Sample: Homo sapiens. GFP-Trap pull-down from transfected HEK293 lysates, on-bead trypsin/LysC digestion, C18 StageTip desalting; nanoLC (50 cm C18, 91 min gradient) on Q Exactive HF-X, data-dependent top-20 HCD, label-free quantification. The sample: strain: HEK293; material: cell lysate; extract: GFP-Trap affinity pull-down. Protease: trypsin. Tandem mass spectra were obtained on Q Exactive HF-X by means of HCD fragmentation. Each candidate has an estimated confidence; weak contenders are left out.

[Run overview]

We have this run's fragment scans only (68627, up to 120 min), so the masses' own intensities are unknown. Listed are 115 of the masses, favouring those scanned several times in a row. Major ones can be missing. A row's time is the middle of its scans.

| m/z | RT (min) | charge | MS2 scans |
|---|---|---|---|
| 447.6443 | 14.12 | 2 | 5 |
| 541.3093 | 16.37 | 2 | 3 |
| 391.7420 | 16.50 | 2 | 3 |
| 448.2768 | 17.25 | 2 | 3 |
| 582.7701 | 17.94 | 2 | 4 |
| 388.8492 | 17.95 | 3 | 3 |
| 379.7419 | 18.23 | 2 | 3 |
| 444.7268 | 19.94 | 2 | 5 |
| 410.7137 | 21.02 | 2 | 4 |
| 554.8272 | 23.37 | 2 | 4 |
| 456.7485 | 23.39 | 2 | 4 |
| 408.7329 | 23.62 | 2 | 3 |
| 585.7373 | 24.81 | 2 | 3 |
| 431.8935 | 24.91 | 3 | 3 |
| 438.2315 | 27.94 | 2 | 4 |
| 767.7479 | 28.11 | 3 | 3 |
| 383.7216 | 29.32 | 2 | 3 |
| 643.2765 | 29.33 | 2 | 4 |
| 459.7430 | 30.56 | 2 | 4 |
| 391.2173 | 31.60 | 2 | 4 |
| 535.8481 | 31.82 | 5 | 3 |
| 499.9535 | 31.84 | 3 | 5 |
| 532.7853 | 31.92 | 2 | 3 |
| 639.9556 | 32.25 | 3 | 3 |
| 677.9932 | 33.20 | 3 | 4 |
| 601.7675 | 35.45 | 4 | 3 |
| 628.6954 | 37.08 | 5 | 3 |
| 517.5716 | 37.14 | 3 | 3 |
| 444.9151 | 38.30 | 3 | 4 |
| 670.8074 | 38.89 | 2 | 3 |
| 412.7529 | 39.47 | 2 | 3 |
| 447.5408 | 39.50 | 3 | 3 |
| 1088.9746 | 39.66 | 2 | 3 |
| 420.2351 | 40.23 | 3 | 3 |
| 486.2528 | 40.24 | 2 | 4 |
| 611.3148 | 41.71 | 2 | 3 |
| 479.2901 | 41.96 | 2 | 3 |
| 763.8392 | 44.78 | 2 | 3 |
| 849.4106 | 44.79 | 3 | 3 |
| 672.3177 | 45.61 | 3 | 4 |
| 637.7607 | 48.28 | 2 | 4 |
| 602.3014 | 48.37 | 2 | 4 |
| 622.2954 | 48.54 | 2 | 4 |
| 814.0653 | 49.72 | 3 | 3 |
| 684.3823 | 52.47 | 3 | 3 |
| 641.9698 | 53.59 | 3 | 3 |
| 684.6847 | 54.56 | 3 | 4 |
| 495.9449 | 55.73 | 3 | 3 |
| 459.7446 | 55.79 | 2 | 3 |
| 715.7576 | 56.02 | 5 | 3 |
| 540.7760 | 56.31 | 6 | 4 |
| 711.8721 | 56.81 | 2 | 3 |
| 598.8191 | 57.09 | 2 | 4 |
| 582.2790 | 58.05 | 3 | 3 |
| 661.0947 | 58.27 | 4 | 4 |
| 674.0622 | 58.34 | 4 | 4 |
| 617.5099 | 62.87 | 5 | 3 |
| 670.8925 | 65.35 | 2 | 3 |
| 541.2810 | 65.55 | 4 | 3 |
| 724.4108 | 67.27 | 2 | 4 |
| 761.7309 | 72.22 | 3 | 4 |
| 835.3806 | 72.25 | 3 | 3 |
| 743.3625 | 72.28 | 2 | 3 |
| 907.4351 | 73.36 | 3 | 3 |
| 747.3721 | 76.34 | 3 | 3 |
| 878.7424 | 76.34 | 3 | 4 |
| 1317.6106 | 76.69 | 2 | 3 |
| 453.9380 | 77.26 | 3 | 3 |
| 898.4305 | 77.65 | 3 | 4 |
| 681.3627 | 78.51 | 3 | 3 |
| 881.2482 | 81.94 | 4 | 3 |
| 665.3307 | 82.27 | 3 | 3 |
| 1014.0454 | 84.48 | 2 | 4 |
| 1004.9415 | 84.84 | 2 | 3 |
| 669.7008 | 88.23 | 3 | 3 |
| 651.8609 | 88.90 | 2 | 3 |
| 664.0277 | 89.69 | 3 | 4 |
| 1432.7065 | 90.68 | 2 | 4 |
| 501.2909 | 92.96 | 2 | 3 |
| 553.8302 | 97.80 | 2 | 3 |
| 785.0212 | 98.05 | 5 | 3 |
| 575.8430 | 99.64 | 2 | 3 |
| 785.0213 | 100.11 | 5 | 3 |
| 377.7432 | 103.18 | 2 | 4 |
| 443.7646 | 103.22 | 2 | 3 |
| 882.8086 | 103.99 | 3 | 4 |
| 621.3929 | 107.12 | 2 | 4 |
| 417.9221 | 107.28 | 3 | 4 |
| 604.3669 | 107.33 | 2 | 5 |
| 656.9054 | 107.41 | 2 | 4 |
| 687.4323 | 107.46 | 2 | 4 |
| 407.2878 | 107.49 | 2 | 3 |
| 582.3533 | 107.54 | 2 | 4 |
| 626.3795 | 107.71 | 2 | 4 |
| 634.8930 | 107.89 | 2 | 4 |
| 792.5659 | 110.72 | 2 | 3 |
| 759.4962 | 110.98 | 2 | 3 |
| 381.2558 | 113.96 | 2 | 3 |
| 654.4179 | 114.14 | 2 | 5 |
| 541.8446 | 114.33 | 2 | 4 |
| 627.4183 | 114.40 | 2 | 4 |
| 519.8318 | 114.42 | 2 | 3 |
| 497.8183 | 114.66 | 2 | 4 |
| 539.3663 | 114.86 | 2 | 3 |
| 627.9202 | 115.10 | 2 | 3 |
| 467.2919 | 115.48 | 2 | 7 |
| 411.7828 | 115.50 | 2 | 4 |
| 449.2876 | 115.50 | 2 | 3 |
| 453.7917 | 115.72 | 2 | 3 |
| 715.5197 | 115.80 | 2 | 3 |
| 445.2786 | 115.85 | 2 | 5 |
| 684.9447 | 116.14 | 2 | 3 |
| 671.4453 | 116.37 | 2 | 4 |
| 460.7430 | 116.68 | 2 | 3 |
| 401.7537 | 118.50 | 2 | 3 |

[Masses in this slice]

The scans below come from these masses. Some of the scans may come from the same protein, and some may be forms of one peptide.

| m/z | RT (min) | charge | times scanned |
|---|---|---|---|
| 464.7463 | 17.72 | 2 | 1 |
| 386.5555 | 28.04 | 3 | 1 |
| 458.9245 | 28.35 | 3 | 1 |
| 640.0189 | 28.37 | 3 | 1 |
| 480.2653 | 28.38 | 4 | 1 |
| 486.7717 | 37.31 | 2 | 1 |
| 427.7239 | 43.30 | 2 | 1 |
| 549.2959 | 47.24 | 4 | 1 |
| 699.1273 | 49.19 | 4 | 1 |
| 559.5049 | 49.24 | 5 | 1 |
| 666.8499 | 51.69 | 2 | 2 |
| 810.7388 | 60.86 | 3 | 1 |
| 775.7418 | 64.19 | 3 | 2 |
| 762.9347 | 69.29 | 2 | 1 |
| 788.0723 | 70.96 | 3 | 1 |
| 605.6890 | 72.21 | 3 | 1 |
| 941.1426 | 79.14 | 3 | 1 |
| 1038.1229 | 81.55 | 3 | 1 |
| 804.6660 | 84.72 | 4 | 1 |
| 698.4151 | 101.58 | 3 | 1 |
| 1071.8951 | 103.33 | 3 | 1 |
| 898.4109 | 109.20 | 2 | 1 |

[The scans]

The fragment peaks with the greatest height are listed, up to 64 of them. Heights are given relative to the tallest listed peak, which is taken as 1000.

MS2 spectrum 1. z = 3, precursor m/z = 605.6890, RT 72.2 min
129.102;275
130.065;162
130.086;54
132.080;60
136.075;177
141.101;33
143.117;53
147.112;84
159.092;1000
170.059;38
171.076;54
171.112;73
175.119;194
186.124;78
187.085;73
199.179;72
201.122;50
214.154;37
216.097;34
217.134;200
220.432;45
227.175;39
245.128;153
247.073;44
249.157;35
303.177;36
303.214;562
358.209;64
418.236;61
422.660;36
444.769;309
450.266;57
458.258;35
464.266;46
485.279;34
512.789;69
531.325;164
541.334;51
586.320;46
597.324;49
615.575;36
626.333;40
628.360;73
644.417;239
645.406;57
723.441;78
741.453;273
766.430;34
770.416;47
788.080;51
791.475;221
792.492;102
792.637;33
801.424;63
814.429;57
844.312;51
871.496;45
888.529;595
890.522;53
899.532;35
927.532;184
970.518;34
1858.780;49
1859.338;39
Rank 1: IGIKESLWPFLIDKR (confidence 0.99)
Peak identities:
143.117 → a2
159.092 → imm. W
171.112 → b2
175.119 → y1
199.179 → internal LI-28
201.122 → internal SL
217.134 → internal PF-28
227.175 → internal LI
245.128 → internal PF
303.214 → y2
358.209 → internal PFL
418.236 → y3
444.769 → y7(2+)
458.258 → internal IKES
464.266 → b8(2+)
512.789 → b9(2+)
531.325 → y4
541.334 → b5
586.320 → b10(2+)
628.360 → b6
644.417 → y5
723.441 → b7-18
741.453 → b7
766.430 → y12(2+)
791.475 → y6
871.496 → y7-17
888.529 → y7
899.532 → a8
927.532 → b8

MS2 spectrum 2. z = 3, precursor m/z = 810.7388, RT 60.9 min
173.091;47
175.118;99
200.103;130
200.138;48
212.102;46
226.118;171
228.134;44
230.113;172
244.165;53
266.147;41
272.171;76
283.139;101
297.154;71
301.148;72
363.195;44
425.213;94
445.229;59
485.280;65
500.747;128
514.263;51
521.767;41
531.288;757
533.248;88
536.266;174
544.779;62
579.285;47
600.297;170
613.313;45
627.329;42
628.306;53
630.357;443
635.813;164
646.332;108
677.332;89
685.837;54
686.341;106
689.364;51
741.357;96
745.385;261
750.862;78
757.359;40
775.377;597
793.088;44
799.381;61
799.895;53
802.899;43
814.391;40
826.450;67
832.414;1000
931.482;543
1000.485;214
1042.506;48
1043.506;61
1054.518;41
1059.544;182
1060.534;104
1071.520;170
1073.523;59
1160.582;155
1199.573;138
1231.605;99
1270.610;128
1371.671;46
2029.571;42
Rank 1: FTFHLEPQAQATQVSDVPATSR (confidence 0.99)
Peak identities:
173.091 → internal AT
175.118 → y1
200.103 → internal QA
200.138 → internal QV-28
212.102 → internal TQ-18
226.118 → internal PQ
228.134 → internal QV
230.113 → internal TQ
266.147 → y5(2+)
283.139 → internal QAT-18
297.154 → internal PQA
301.148 → internal QAT
363.195 → y3
425.213 → internal PQAQ
500.747 → b8(2+)
514.263 → y5-17
521.767 → y10-17(2+)
531.288 → y5
533.248 → b4
536.266 → b9(2+)
600.297 → b10(2+)
630.357 → y6
635.813 → b11(2+)
646.332 → b5
677.332 → b12-18(2+)
686.341 → b12(2+)
741.357 → b13-18(2+)
745.385 → y7
757.359 → b6-18
775.377 → b6
799.895 → b14(2+)
814.391 → y8-18
832.414 → y8
931.482 → y9
1000.485 → b8
1042.506 → y10-17
1043.506 → y10-17 13C
1059.544 → y10
1071.520 → b9
1160.582 → y11
1199.573 → b10
1231.605 → y12
1270.610 → b11
1371.671 → b12

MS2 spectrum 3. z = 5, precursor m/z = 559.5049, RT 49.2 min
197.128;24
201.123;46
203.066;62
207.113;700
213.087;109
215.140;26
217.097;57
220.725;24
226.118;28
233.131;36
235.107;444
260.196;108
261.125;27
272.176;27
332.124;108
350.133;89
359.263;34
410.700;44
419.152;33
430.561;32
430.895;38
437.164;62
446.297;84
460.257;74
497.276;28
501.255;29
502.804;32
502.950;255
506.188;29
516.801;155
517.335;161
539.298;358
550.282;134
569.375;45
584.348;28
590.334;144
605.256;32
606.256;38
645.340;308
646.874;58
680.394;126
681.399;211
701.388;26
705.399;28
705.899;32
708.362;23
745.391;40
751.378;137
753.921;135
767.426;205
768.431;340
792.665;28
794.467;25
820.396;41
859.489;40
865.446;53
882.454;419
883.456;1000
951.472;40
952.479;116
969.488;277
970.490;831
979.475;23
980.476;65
Rank 1: KSPRPAGPQLFLPDPDPQRGGPGPGVR (confidence 0.60); else something else (confidence 0.40)
Peak identities:
430.561 → y13(3+)
430.895 → y13(3+) 13C
460.257 → b9(2+)
501.255 → y15(3+)
516.801 → b10(2+)
539.298 → y11(2+)
590.334 → b11(2+)
645.340 → y13(2+)
646.874 → b12(2+)
751.378 → y15(2+)
Apparently also in the isolation window: FSDSYASVIK (2+), giving b2 235.107, y2 260.196, b3 350.133, y3 359.263, b4 437.164, y4 446.297, y5 517.335, y6 680.394, y7 767.426, y8 882.454, y9 969.488

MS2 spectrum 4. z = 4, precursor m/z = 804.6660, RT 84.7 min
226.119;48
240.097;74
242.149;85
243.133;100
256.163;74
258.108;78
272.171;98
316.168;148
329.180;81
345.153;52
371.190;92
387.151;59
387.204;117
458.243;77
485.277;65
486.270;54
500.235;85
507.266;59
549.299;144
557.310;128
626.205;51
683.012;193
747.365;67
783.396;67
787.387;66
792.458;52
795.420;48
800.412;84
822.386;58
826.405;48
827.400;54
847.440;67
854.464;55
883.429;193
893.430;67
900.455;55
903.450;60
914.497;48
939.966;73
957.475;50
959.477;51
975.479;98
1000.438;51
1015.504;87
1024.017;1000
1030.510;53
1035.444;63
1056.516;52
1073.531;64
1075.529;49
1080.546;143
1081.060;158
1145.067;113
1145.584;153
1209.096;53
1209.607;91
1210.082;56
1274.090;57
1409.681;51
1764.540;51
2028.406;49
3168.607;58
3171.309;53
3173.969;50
Rank 1: AMLAAVLEQELPALAENLHQEQKQEQGAR (confidence 0.90)
Peak identities:
240.097 → internal EQ-18
242.149 → internal AAV
243.133 → internal LE
256.163 → internal LAA
258.108 → internal EQ
316.168 → b3
371.190 → internal LEQ
387.151 → internal EQE
387.204 → b4
458.243 → b5
500.235 → internal LEQE
557.310 → b6
683.012 → y18(3+)
783.396 → y13(2+)
800.412 → precursor-17(4+)
883.429 → y15(2+)
939.966 → y16(2+)
975.479 → y17(2+)
1015.504 → y18-17(2+)
1024.017 → y18(2+)
1056.516 → y9-17
1073.531 → y9
1080.546 → y19(2+)
1145.067 → y20(2+)
1209.096 → y21(2+)
1209.607 → y21(2+) 13C

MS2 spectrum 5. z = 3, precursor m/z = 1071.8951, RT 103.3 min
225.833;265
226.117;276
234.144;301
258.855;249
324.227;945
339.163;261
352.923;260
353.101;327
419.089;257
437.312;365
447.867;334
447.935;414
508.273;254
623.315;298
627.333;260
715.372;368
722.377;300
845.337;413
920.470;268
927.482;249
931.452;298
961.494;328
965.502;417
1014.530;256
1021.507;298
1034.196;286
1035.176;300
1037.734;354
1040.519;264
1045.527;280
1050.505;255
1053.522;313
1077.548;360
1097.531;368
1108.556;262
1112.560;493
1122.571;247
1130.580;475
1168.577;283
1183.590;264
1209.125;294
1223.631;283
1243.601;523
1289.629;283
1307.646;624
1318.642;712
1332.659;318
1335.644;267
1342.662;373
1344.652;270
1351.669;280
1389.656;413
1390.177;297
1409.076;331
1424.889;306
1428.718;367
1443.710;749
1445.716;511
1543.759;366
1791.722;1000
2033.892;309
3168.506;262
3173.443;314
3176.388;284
Rank 1: IPILYGEVEKLEESAVTVMFDKVQFSNK (confidence 0.90)
Peak identities:
324.227 → b3
437.312 → b4
623.315 → y5
722.377 → y6
927.482 → b17-18(2+)
965.502 → y8
1014.530 → b9
1034.196 → y27(3+)
1112.560 → y9
1243.601 → y10
1307.646 → y23(2+)
1342.662 → y11
1351.669 → b24-17(2+)
1443.710 → y12
1445.716 → y25(2+)

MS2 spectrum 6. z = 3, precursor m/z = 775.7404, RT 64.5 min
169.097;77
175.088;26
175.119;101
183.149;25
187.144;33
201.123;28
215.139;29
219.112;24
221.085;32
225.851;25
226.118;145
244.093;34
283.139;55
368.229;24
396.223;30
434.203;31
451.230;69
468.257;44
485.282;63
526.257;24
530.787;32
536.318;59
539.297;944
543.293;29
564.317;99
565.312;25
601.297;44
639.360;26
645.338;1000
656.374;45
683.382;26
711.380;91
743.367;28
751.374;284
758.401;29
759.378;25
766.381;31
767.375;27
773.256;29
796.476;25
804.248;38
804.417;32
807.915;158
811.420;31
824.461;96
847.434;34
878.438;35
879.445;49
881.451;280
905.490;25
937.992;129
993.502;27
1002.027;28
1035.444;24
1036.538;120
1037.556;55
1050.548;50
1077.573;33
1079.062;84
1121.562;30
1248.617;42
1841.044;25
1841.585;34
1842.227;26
Rank 1: PAGPQLFLPDPDPQRGGPGPGVR (confidence 0.99)
Peak identities:
169.097 → b2
175.119 → y1
226.118 → b3
283.139 → internal GPQ
396.223 → internal GPQL
434.203 → b5-17
451.230 → b5
468.257 → y5-17
485.282 → y5
530.787 → y11-17(2+)
536.318 → a6
539.297 → y11(2+)
564.317 → b6
565.312 → y6-17
639.360 → y7
645.338 → y13(2+)
683.382 → a7
711.380 → b7
751.374 → y15(2+)
807.915 → y16(2+)
824.461 → b8
881.451 → y17(2+)
937.992 → y18(2+)
993.502 → y19-17(2+)
1002.027 → y19(2+)
1036.538 → b10
1050.548 → y20(2+)
1077.573 → y11
1079.062 → y21(2+)
1248.617 → b12

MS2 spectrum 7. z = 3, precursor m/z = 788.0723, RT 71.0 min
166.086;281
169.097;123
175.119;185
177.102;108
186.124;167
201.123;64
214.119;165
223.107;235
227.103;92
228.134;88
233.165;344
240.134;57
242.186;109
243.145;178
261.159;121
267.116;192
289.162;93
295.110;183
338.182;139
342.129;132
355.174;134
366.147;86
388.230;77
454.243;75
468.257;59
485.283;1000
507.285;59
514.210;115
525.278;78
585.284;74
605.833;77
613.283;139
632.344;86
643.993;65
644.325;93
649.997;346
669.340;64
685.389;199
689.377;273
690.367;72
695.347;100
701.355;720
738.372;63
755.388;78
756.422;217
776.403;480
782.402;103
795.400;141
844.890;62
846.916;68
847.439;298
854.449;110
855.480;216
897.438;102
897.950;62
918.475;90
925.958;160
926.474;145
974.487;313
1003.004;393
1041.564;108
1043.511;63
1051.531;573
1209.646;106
Rank 1: FLPGPGTEERLQELGGTLEYR (confidence 0.99)
Peak identities:
175.119 → y1
228.134 → internal LGG
233.165 → a2
243.145 → b2-18
261.159 → b2
338.182 → y2
514.210 → internal PGTEE
701.355 → y19(3+)
738.372 → y6
782.402 → y13(2+)
795.400 → y7
846.916 → y14(2+)
897.438 → y15(2+)
925.958 → y16(2+)
974.487 → y17(2+)
1003.004 → y18(2+)
1051.531 → y19(2+)

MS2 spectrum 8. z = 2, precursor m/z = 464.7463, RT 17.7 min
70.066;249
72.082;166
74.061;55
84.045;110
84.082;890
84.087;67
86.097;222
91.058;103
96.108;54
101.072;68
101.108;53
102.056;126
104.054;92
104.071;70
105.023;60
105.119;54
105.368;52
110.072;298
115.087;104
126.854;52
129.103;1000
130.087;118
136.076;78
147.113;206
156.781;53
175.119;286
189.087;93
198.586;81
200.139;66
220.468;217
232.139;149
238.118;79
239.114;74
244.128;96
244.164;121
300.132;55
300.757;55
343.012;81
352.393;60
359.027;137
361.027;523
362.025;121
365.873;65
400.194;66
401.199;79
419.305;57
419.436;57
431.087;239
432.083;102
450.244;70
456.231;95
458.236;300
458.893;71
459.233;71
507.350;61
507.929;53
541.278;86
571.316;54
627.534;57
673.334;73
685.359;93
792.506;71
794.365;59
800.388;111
Rank 1: KDNIPEGR (confidence 0.99)
Peak identities:
70.066 → imm. P
84.045 → imm. E-18
84.082 → imm. K-17
86.097 → imm. L/I
101.108 → a1
102.056 → imm. E
175.119 → y1
232.139 → y2
244.128 → b2
456.231 → precursor-17(2+)
458.236 → y4
571.316 → y5
685.359 → y6
800.388 → y7

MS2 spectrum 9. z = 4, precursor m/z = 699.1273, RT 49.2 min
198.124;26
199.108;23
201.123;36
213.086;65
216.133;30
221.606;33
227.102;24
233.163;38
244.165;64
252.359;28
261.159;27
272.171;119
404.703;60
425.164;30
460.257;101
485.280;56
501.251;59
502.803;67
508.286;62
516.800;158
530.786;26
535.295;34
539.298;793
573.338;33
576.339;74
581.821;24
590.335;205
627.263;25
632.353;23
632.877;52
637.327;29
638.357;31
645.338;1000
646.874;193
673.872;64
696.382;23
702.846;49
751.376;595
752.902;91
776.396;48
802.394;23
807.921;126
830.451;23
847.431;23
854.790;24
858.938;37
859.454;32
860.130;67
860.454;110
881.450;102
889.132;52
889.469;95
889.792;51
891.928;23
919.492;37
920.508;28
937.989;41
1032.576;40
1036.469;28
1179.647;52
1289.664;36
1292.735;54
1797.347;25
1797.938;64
Against scan 6, the neutral mass is about 468.28 Da heavier. Recurring here: scan 6's y5, y11(2+), y13(2+), y15(2+), y16(2+), y17(2+) and y18(2+). Moved by the same mass: that scan's b5 to 919.492 (b9 here), b6 to 1032.576 (b10 here), b7 to 1179.647 (b11 here), b8 to 1292.735 (b12 here).
Rank 1: KSPRPAGPQLFLPDPDPQRGGPGPGVR (confidence 0.90)
Peak identities:
198.124 → b2-18
199.108 → b2-17
213.086 → internal PD
216.133 → b2
233.163 → internal LF-28
261.159 → internal LF
425.164 → internal PDPD
460.257 → b9(2+)
485.280 → y5
501.251 → y15(3+)
508.286 → b10-17(2+)
516.800 → b10(2+)
530.786 → y11-17(2+)
539.298 → y11(2+)
581.821 → b11-17(2+)
590.335 → b11(2+)
638.357 → b12-17(2+)
645.338 → y13(2+)
646.874 → b12(2+)
696.382 → y8
702.846 → y14(2+)
751.376 → y15(2+)
752.902 → b14(2+)
807.921 → y16(2+)
858.938 → b16(2+)
860.130 → y25(3+)
881.450 → y17(2+)
889.132 → y26(3+)
889.469 → y26(3+) 13C
919.492 → b9
937.989 → y18(2+)
1032.576 → b10
1179.647 → b11
1289.664 → y13
1292.735 → b12

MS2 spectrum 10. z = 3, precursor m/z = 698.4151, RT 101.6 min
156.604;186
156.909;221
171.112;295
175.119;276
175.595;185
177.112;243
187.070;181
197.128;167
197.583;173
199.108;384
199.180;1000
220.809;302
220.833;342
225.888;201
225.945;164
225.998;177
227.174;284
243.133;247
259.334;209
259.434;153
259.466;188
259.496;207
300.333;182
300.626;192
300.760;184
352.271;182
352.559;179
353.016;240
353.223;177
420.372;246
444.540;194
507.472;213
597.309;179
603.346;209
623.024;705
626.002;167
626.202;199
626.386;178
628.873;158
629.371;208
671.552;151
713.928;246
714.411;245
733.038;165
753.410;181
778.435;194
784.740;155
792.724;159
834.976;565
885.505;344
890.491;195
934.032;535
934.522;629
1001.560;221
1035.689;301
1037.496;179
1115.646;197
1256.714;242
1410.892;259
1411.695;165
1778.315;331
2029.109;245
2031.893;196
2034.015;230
Rank 1: ILPTLEAVAALGNKVVESLR (confidence 0.90)
Peak identities:
175.119 → y1
199.180 → a2
227.174 → b2
603.346 → y5
623.024 → y18(3+)
628.873 → y12(2+)
629.371 → y12(2+) 13C
713.928 → y14(2+)
778.435 → y15(2+)
834.976 → y16(2+)
885.505 → y17(2+)
934.032 → y18(2+)
1001.560 → y9
1256.714 → y12

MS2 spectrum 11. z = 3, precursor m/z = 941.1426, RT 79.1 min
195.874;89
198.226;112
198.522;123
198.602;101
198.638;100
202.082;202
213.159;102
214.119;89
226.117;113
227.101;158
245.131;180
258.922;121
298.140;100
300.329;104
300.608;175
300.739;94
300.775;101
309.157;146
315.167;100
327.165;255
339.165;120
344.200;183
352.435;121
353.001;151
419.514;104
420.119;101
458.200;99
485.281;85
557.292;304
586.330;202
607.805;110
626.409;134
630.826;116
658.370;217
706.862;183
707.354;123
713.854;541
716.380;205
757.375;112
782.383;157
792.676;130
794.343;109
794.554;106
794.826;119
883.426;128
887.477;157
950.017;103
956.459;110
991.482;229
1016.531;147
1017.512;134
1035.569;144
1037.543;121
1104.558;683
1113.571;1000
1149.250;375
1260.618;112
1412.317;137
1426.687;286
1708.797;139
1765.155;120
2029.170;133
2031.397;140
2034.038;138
Rank 1: AGTEIRFSELPTQMFPEGATPAEITK (confidence 0.90)
Peak identities:
298.140 → internal PAE
327.165 → internal PTQ
557.292 → y11(2+)
630.826 → y12(2+)
658.370 → y6
706.862 → b13-18(2+)
707.354 → b13-17(2+)
887.477 → y9
991.482 → b9
1016.531 → y10
1104.558 → b10
1113.571 → y11

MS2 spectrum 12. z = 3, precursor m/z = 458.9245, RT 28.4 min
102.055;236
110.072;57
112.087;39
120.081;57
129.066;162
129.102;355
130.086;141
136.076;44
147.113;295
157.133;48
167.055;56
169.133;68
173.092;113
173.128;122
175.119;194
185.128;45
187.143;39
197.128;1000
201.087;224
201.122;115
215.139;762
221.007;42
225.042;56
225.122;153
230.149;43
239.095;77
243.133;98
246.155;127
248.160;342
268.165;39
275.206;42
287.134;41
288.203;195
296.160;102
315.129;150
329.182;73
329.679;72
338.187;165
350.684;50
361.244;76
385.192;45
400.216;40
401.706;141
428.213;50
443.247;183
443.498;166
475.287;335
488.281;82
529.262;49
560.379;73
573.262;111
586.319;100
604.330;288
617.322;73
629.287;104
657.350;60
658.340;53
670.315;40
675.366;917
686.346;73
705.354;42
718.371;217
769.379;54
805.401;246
Rank 1: TAREDLESVVKK (confidence 0.90)
Peak identities:
102.055 → imm. E
112.087 → imm. R-17
129.102 → y1-18
130.086 → y1-17
147.113 → y1
173.092 → b2
275.206 → y2
287.134 → b5(2+)
560.379 → y5
573.262 → b5
686.346 → b6
Apparently also in the isolation window: ISTEEAIR (2+), giving y1 175.119, b2 201.122, y2 288.203, y4 488.281, y5 617.322, y6 718.371, y7 805.401

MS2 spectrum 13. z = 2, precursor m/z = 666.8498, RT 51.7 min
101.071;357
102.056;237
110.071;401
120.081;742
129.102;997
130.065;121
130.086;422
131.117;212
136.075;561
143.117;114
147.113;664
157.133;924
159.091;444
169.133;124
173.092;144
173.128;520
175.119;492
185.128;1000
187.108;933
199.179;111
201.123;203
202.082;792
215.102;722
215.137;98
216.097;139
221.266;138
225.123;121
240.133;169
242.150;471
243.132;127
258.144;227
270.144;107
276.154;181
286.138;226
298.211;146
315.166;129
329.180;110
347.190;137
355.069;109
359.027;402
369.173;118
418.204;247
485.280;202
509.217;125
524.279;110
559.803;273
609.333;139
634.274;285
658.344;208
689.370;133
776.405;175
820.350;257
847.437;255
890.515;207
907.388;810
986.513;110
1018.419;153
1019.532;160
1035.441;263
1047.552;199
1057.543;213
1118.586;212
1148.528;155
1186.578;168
Rank 1: DVATVCRQLAEK (confidence 0.99)
Peak identities:
101.071 → imm. Q
102.056 → imm. E
129.102 → y1-18
130.086 → y1-17
147.113 → y1
187.108 → a2
215.102 → b2
258.144 → a3
276.154 → y2
286.138 → b3
329.180 → y3-18
347.190 → y3
369.173 → b4-18
524.279 → y9(2+)
559.803 → y10(2+)
609.333 → y11(2+)
658.344 → precursor-17(2+)
847.437 → y7
986.513 → b9
1047.552 → y9
1057.543 → b10
1118.586 → y10
1186.578 → b11
Apparently also in the isolation window: AILQSWTDNER (2+), giving y1 175.119, b2 185.128, b3 298.211, y3 418.204, y5 634.274, y6 820.350, y7 907.388, y8 1035.441, y9 1148.528

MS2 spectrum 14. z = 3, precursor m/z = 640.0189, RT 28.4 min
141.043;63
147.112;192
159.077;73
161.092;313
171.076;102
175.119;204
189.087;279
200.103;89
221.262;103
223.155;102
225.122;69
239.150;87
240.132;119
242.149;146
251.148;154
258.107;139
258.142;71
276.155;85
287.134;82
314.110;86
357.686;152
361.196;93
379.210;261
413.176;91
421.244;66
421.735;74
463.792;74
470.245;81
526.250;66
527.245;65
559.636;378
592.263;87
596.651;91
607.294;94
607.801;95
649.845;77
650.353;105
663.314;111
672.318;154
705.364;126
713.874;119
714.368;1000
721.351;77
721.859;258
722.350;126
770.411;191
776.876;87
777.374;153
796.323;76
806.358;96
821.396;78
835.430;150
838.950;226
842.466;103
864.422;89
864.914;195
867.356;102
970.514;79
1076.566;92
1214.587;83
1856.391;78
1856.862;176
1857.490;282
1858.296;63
Rank 1: LQHLQGSALQKPFHASR (confidence 0.99)
Peak identities:
175.119 → y1
225.122 → b2-17
242.149 → b2
357.686 → y6(2+)
361.196 → b3-18
379.210 → b3
421.735 → y7(2+)
470.245 → y4
559.636 → y15(3+)
649.845 → y12(2+)
705.364 → y13-17(2+)
713.874 → y13(2+)
714.368 → y6
770.411 → y14(2+)
835.430 → b8
838.950 → y15(2+)
842.466 → y7
970.514 → y8
1076.566 → b10

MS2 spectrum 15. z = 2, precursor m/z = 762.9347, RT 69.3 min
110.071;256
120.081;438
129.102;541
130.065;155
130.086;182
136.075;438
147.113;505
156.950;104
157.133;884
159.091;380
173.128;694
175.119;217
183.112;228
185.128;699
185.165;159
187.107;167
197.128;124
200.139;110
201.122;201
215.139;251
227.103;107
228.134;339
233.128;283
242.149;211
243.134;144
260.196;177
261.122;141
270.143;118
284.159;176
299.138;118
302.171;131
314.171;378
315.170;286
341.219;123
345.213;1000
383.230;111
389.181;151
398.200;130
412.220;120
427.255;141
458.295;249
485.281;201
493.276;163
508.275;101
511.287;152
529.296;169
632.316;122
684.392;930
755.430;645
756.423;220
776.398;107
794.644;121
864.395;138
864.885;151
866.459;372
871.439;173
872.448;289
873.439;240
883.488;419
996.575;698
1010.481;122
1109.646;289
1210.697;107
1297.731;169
Rank 1: GAVSTLLQAPELPTK (confidence 0.99)
Peak identities:
129.102 → y1-18
130.086 → y1-17
147.113 → y1
200.139 → a3
228.134 → b3
284.159 → internal STL-18
302.171 → internal STL
315.170 → b4
345.213 → y3
398.200 → b5-18
458.295 → y4
511.287 → b6-18
529.296 → b6
684.392 → y6
755.430 → y7
866.459 → y8-17
883.488 → y8
996.575 → y9
1109.646 → y10
1210.697 → y11
1297.731 → y12

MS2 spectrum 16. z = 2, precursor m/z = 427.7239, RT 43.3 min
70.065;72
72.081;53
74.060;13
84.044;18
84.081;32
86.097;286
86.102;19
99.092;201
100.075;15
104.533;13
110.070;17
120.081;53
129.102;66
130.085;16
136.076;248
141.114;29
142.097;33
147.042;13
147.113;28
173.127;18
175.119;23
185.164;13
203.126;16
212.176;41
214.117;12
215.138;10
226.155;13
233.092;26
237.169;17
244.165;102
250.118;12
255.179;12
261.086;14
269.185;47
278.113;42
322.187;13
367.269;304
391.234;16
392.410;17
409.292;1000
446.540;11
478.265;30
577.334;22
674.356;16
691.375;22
Rank 1: no peptide assigned

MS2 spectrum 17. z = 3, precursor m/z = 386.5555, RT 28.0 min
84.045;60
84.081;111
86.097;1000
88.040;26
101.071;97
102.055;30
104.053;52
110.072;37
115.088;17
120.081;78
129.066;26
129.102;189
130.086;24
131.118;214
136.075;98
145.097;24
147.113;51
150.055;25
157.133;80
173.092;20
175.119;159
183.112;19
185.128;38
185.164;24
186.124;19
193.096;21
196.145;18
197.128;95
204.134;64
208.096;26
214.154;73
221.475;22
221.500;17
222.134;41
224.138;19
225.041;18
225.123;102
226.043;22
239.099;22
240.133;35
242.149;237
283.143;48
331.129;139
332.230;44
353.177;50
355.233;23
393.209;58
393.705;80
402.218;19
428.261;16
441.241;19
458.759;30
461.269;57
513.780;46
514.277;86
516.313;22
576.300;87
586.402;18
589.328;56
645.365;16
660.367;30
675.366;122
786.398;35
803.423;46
Rank 1: LQIQVDEKGK (confidence 0.99)
Peak identities:
84.045 → imm. E-18
84.081 → imm. K-17
86.097 → imm. L/I
88.040 → imm. D
101.071 → imm. Q
102.055 → imm. E
129.102 → y1-18
130.086 → y1-17
147.113 → y1
186.124 → y2-18
204.134 → y2
214.154 → a2
222.134 → y4-18(2+)
224.138 → b2-18
225.123 → b2-17
242.149 → b2
332.230 → y3
355.233 → b3
393.209 → y7-18(2+)
393.705 → y7-17(2+)
402.218 → y7(2+)
458.759 → y8(2+)
461.269 → y4
513.780 → y9-18(2+)
514.277 → y9-17(2+)
576.300 → y5
675.366 → y6
786.398 → y7-17
803.423 → y7

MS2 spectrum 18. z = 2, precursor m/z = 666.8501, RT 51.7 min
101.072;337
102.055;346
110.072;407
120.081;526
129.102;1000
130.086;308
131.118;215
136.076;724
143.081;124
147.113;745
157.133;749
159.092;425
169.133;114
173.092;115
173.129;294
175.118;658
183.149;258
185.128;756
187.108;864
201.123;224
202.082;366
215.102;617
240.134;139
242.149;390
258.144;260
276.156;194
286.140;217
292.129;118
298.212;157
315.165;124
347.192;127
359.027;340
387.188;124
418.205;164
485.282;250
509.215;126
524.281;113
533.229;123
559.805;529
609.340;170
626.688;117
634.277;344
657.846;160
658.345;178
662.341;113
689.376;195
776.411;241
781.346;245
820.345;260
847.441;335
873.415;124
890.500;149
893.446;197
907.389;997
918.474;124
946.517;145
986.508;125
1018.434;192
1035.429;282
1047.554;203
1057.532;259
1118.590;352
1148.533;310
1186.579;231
Same precursor as scan 13 and at about the same time. Shared peaks include that scan's y2, y3, y7, y9, y9(2+), y10, y10(2+) and y11(2+).
Rank 1: DVATVCRQLAEK (confidence 0.99)
Peak identities:
101.072 → imm. Q
102.055 → imm. E
129.102 → y1-18
130.086 → y1-17
147.113 → y1
187.108 → a2
215.102 → b2
258.144 → a3
276.156 → y2
286.140 → b3
347.192 → y3
387.188 → b4
524.281 → y9(2+)
559.805 → y10(2+)
609.340 → y11(2+)
657.846 → precursor-18(2+)
658.345 → precursor-17(2+)
847.441 → y7
873.415 → b8
946.517 → y8
986.508 → b9
1047.554 → y9
1057.532 → b10
1118.590 → y10
1186.579 → b11
Apparently also in the isolation window: AILQSWTDNER (2+), giving y1 175.118, b2 185.128, b3 298.212, y3 418.205, y4 533.229, y5 634.277, y7 907.389, y9 1148.533

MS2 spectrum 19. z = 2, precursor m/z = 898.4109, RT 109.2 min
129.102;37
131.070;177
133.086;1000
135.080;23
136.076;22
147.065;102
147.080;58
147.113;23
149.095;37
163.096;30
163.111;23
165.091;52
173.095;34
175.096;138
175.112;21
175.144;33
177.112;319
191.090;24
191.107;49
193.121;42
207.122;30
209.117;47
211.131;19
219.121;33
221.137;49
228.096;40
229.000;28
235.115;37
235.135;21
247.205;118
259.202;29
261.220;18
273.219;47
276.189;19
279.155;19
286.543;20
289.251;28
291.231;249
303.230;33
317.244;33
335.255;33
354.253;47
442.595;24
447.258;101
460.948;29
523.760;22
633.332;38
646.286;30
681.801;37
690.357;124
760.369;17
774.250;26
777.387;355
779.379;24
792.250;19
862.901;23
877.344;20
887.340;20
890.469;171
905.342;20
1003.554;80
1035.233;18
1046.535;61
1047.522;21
Rank 1: unassigned

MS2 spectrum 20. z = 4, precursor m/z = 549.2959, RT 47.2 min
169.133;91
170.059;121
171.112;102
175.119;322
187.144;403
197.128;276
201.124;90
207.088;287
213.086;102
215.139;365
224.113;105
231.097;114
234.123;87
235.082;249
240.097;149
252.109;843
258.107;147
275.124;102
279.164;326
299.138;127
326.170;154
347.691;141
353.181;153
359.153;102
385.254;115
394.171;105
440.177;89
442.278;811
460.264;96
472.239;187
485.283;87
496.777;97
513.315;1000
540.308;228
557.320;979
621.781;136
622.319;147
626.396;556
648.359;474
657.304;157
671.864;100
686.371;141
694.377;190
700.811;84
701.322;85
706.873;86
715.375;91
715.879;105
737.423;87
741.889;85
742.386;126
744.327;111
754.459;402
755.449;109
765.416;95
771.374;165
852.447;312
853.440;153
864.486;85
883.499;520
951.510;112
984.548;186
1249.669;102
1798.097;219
Rank 1: HNPSERLPLAQVSAHPWVR (confidence 0.99)
Peak identities:
175.119 → y1
224.113 → a2
235.082 → b2-17
252.109 → b2
279.164 → y4(2+)
347.691 → y5(2+)
460.264 → y3
557.320 → y4
622.319 → b11(2+)
648.359 → y17(3+)
671.864 → b12(2+)
686.371 → y18(3+)
694.377 → y5
706.873 → b13-17(2+)
715.375 → b13(2+)
715.879 → b13(2+) 13C
737.423 → y13(2+)
741.889 → b14-18(2+)
742.386 → b14-17(2+)
765.416 → y6
852.447 → y7
951.510 → y8
Apparently also in the isolation window: LTEQLAGPLR (2+), giving b2 215.139, y3 385.254, y4 442.278, b4 472.239, y5 513.315, y6 626.396, y7 754.459, y8 883.499, y9 984.548

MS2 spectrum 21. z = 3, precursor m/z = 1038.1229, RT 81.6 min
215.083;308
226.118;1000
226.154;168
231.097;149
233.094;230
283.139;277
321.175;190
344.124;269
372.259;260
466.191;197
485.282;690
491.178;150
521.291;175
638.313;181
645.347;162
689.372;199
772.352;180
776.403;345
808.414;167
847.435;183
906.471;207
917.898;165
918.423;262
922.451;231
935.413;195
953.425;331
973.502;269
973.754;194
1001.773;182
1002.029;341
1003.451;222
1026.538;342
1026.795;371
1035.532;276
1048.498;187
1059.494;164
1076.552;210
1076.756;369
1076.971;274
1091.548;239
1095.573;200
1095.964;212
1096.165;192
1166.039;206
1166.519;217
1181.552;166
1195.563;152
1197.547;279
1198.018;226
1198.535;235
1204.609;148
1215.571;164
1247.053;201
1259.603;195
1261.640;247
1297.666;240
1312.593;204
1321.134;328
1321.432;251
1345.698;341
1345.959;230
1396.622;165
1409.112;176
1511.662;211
Rank 1: MTEEEVEM(ox)LVAGHEDSNGCINYEELVR (confidence 0.99)
Peak identities:
215.083 → b2-18
233.094 → b2
344.124 → b3-18
491.178 → b4
645.347 → y5
808.414 → y6
917.898 → y16(2+)
922.451 → y7
953.425 → y17(2+)
1035.532 → y8
1059.494 → y19(2+)
1095.964 → b20(2+)
1195.563 → y10
1197.547 → y21(2+)
1247.053 → y22(2+)
1396.622 → y12
1511.662 → y13

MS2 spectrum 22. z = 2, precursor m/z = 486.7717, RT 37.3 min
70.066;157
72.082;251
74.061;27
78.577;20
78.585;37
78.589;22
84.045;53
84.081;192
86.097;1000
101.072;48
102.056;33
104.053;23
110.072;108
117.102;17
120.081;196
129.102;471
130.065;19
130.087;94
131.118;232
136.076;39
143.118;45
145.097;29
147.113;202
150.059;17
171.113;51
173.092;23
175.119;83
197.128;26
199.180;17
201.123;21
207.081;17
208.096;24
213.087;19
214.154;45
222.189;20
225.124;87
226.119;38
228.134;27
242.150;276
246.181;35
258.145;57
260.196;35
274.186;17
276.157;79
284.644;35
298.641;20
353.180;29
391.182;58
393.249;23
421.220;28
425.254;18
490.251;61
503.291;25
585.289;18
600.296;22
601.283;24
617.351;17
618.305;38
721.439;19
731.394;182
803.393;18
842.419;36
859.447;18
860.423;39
Relative to scan 17, the neutral mass is about 185.12 Da lighter. The peaks in common include that scan's b2 and y1. Shifted by that mass: that scan's y4 to 276.157 (y2 here), y5 to 391.182 (y3 here), y6 to 490.251 (y4 here), y7 to 618.305 (y5 here).
Rank 1: LQIQVDEK (confidence 0.99)
Peak identities:
72.082 → imm. V
84.045 → imm. E-18
84.081 → imm. K-17
86.097 → imm. L/I
101.072 → imm. Q
102.056 → imm. E
129.102 → y1-18
130.087 → y1-17
147.113 → y1
214.154 → a2
225.124 → b2-17
228.134 → internal QV
242.150 → b2
258.145 → y2-18
276.157 → y2
391.182 → y3
421.220 → y7-18(2+)
490.251 → y4
600.296 → y5-18
601.283 → y5-17
618.305 → y5
731.394 → y6
842.419 → y7-17
859.447 → y7

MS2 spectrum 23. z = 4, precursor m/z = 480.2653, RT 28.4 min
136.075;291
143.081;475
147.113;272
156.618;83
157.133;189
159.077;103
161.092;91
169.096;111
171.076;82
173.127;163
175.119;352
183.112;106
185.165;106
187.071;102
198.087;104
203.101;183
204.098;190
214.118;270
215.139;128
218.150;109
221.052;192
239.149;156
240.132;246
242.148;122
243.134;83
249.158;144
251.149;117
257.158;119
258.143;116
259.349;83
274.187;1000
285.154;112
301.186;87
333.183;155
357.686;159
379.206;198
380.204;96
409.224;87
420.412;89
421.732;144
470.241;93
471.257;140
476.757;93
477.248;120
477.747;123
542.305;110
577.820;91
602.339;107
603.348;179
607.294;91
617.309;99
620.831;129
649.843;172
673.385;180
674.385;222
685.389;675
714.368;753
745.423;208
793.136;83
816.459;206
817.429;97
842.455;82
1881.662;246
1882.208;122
The same neutral mass as scan 14, at another charge and at about the same time. Recurring here: scan 14's b3, y1, y4, y6, y6(2+), y7, y7(2+) and y12(2+).
Rank 1: LQHLQGSALQKPFHASR (confidence 0.99)
Peak identities:
175.119 → y1
242.148 → b2
333.183 → y3
357.686 → y6(2+)
379.206 → b3
409.224 → b8-18(2+)
421.732 → y7(2+)
470.241 → y4
476.757 → y8-18(2+)
477.248 → y8-17(2+)
477.747 → y8-17(2+) 13C
542.305 → y9(2+)
577.820 → y10(2+)
602.339 → b5-18
617.309 → y5
649.843 → y12(2+)
714.368 → y6
817.429 → b8-18
842.455 → y7

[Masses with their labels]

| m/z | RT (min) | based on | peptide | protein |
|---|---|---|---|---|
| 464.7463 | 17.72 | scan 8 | KDNIPEGR | C3 of Bos taurus, a contaminant |
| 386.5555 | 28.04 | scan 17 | LQIQVDEKGK | ISCU |
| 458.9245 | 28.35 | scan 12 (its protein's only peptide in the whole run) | TAREDLESVVKK | CHML (rests on one peptide) |
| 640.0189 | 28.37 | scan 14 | LQHLQGSALQKPFHASR | CCDC22 |
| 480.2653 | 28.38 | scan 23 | LQHLQGSALQKPFHASR | CCDC22 |
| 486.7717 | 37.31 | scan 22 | LQIQVDEK | ISCU |
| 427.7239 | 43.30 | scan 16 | not assigned | - |
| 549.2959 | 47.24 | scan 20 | HNPSERLPLAQVSAHPWVR | AURKB |
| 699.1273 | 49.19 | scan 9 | KSPRPAGPQLFLPDPDPQRGGPGPGVR | PAXX |
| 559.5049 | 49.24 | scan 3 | KSPRPAGPQLFLPDPDPQRGGPGPGVR (uncertain) | PAXX, if the peptide is right |
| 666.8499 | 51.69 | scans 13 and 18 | DVATVCRQLAEK | MAT2B |
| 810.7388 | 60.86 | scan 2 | FTFHLEPQAQATQVSDVPATSR | CCDC22 |
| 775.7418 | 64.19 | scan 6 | PAGPQLFLPDPDPQRGGPGPGVR | PAXX |
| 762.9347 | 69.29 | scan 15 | GAVSTLLQAPELPTK | ABL1 |
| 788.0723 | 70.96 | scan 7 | FLPGPGTEERLQELGGTLEYR | THTPA |
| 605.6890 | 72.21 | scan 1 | IGIKESLWPFLIDKR | MAT2B |
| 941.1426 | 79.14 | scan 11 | AGTEIRFSELPTQMFPEGATPAEITK | AAR2 |
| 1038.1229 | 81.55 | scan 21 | MTEEEVEM(ox)LVAGHEDSNGCINYEELVR | a variant or close relative of MYL6 |
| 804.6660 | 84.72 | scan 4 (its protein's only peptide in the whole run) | AMLAAVLEQELPALAENLHQEQKQEQGAR | MAP3K6 (rests on one peptide) |
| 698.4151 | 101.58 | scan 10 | ILPTLEAVAALGNKVVESLR | ILF2 |
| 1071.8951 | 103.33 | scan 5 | IPILYGEVEKLEESAVTVMFDKVQFSNK | MAT2B |
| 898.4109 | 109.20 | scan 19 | not assigned | - |

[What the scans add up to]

- Scans 1, 5, 13 and 18: 3 peptides of Methionine adenosyltransferase 2 subunit beta (MAT2B, Q9NZL9). These scans cover residues 182-209, 226-237 and 313-327 of its 334 residues.
- Scans 2, 14 and 23: 2 peptides of Coiled-coil domain-containing protein 22 (CCDC22, O60826). These scans cover residues 152-168 and 299-320 of its 627 residues.
- Scans 6 and 9: 2 peptides of Protein PAXX (PAXX, Q9BUH6). These scans cover residues 151-177 of its 204 residues. Scan 3 may belong here too.
- Scans 17 and 22: 2 peptides of Iron-sulfur cluster assembly enzyme ISCU (ISCU, Q9H1K1). These scans cover residues 75-84 of its 167 residues.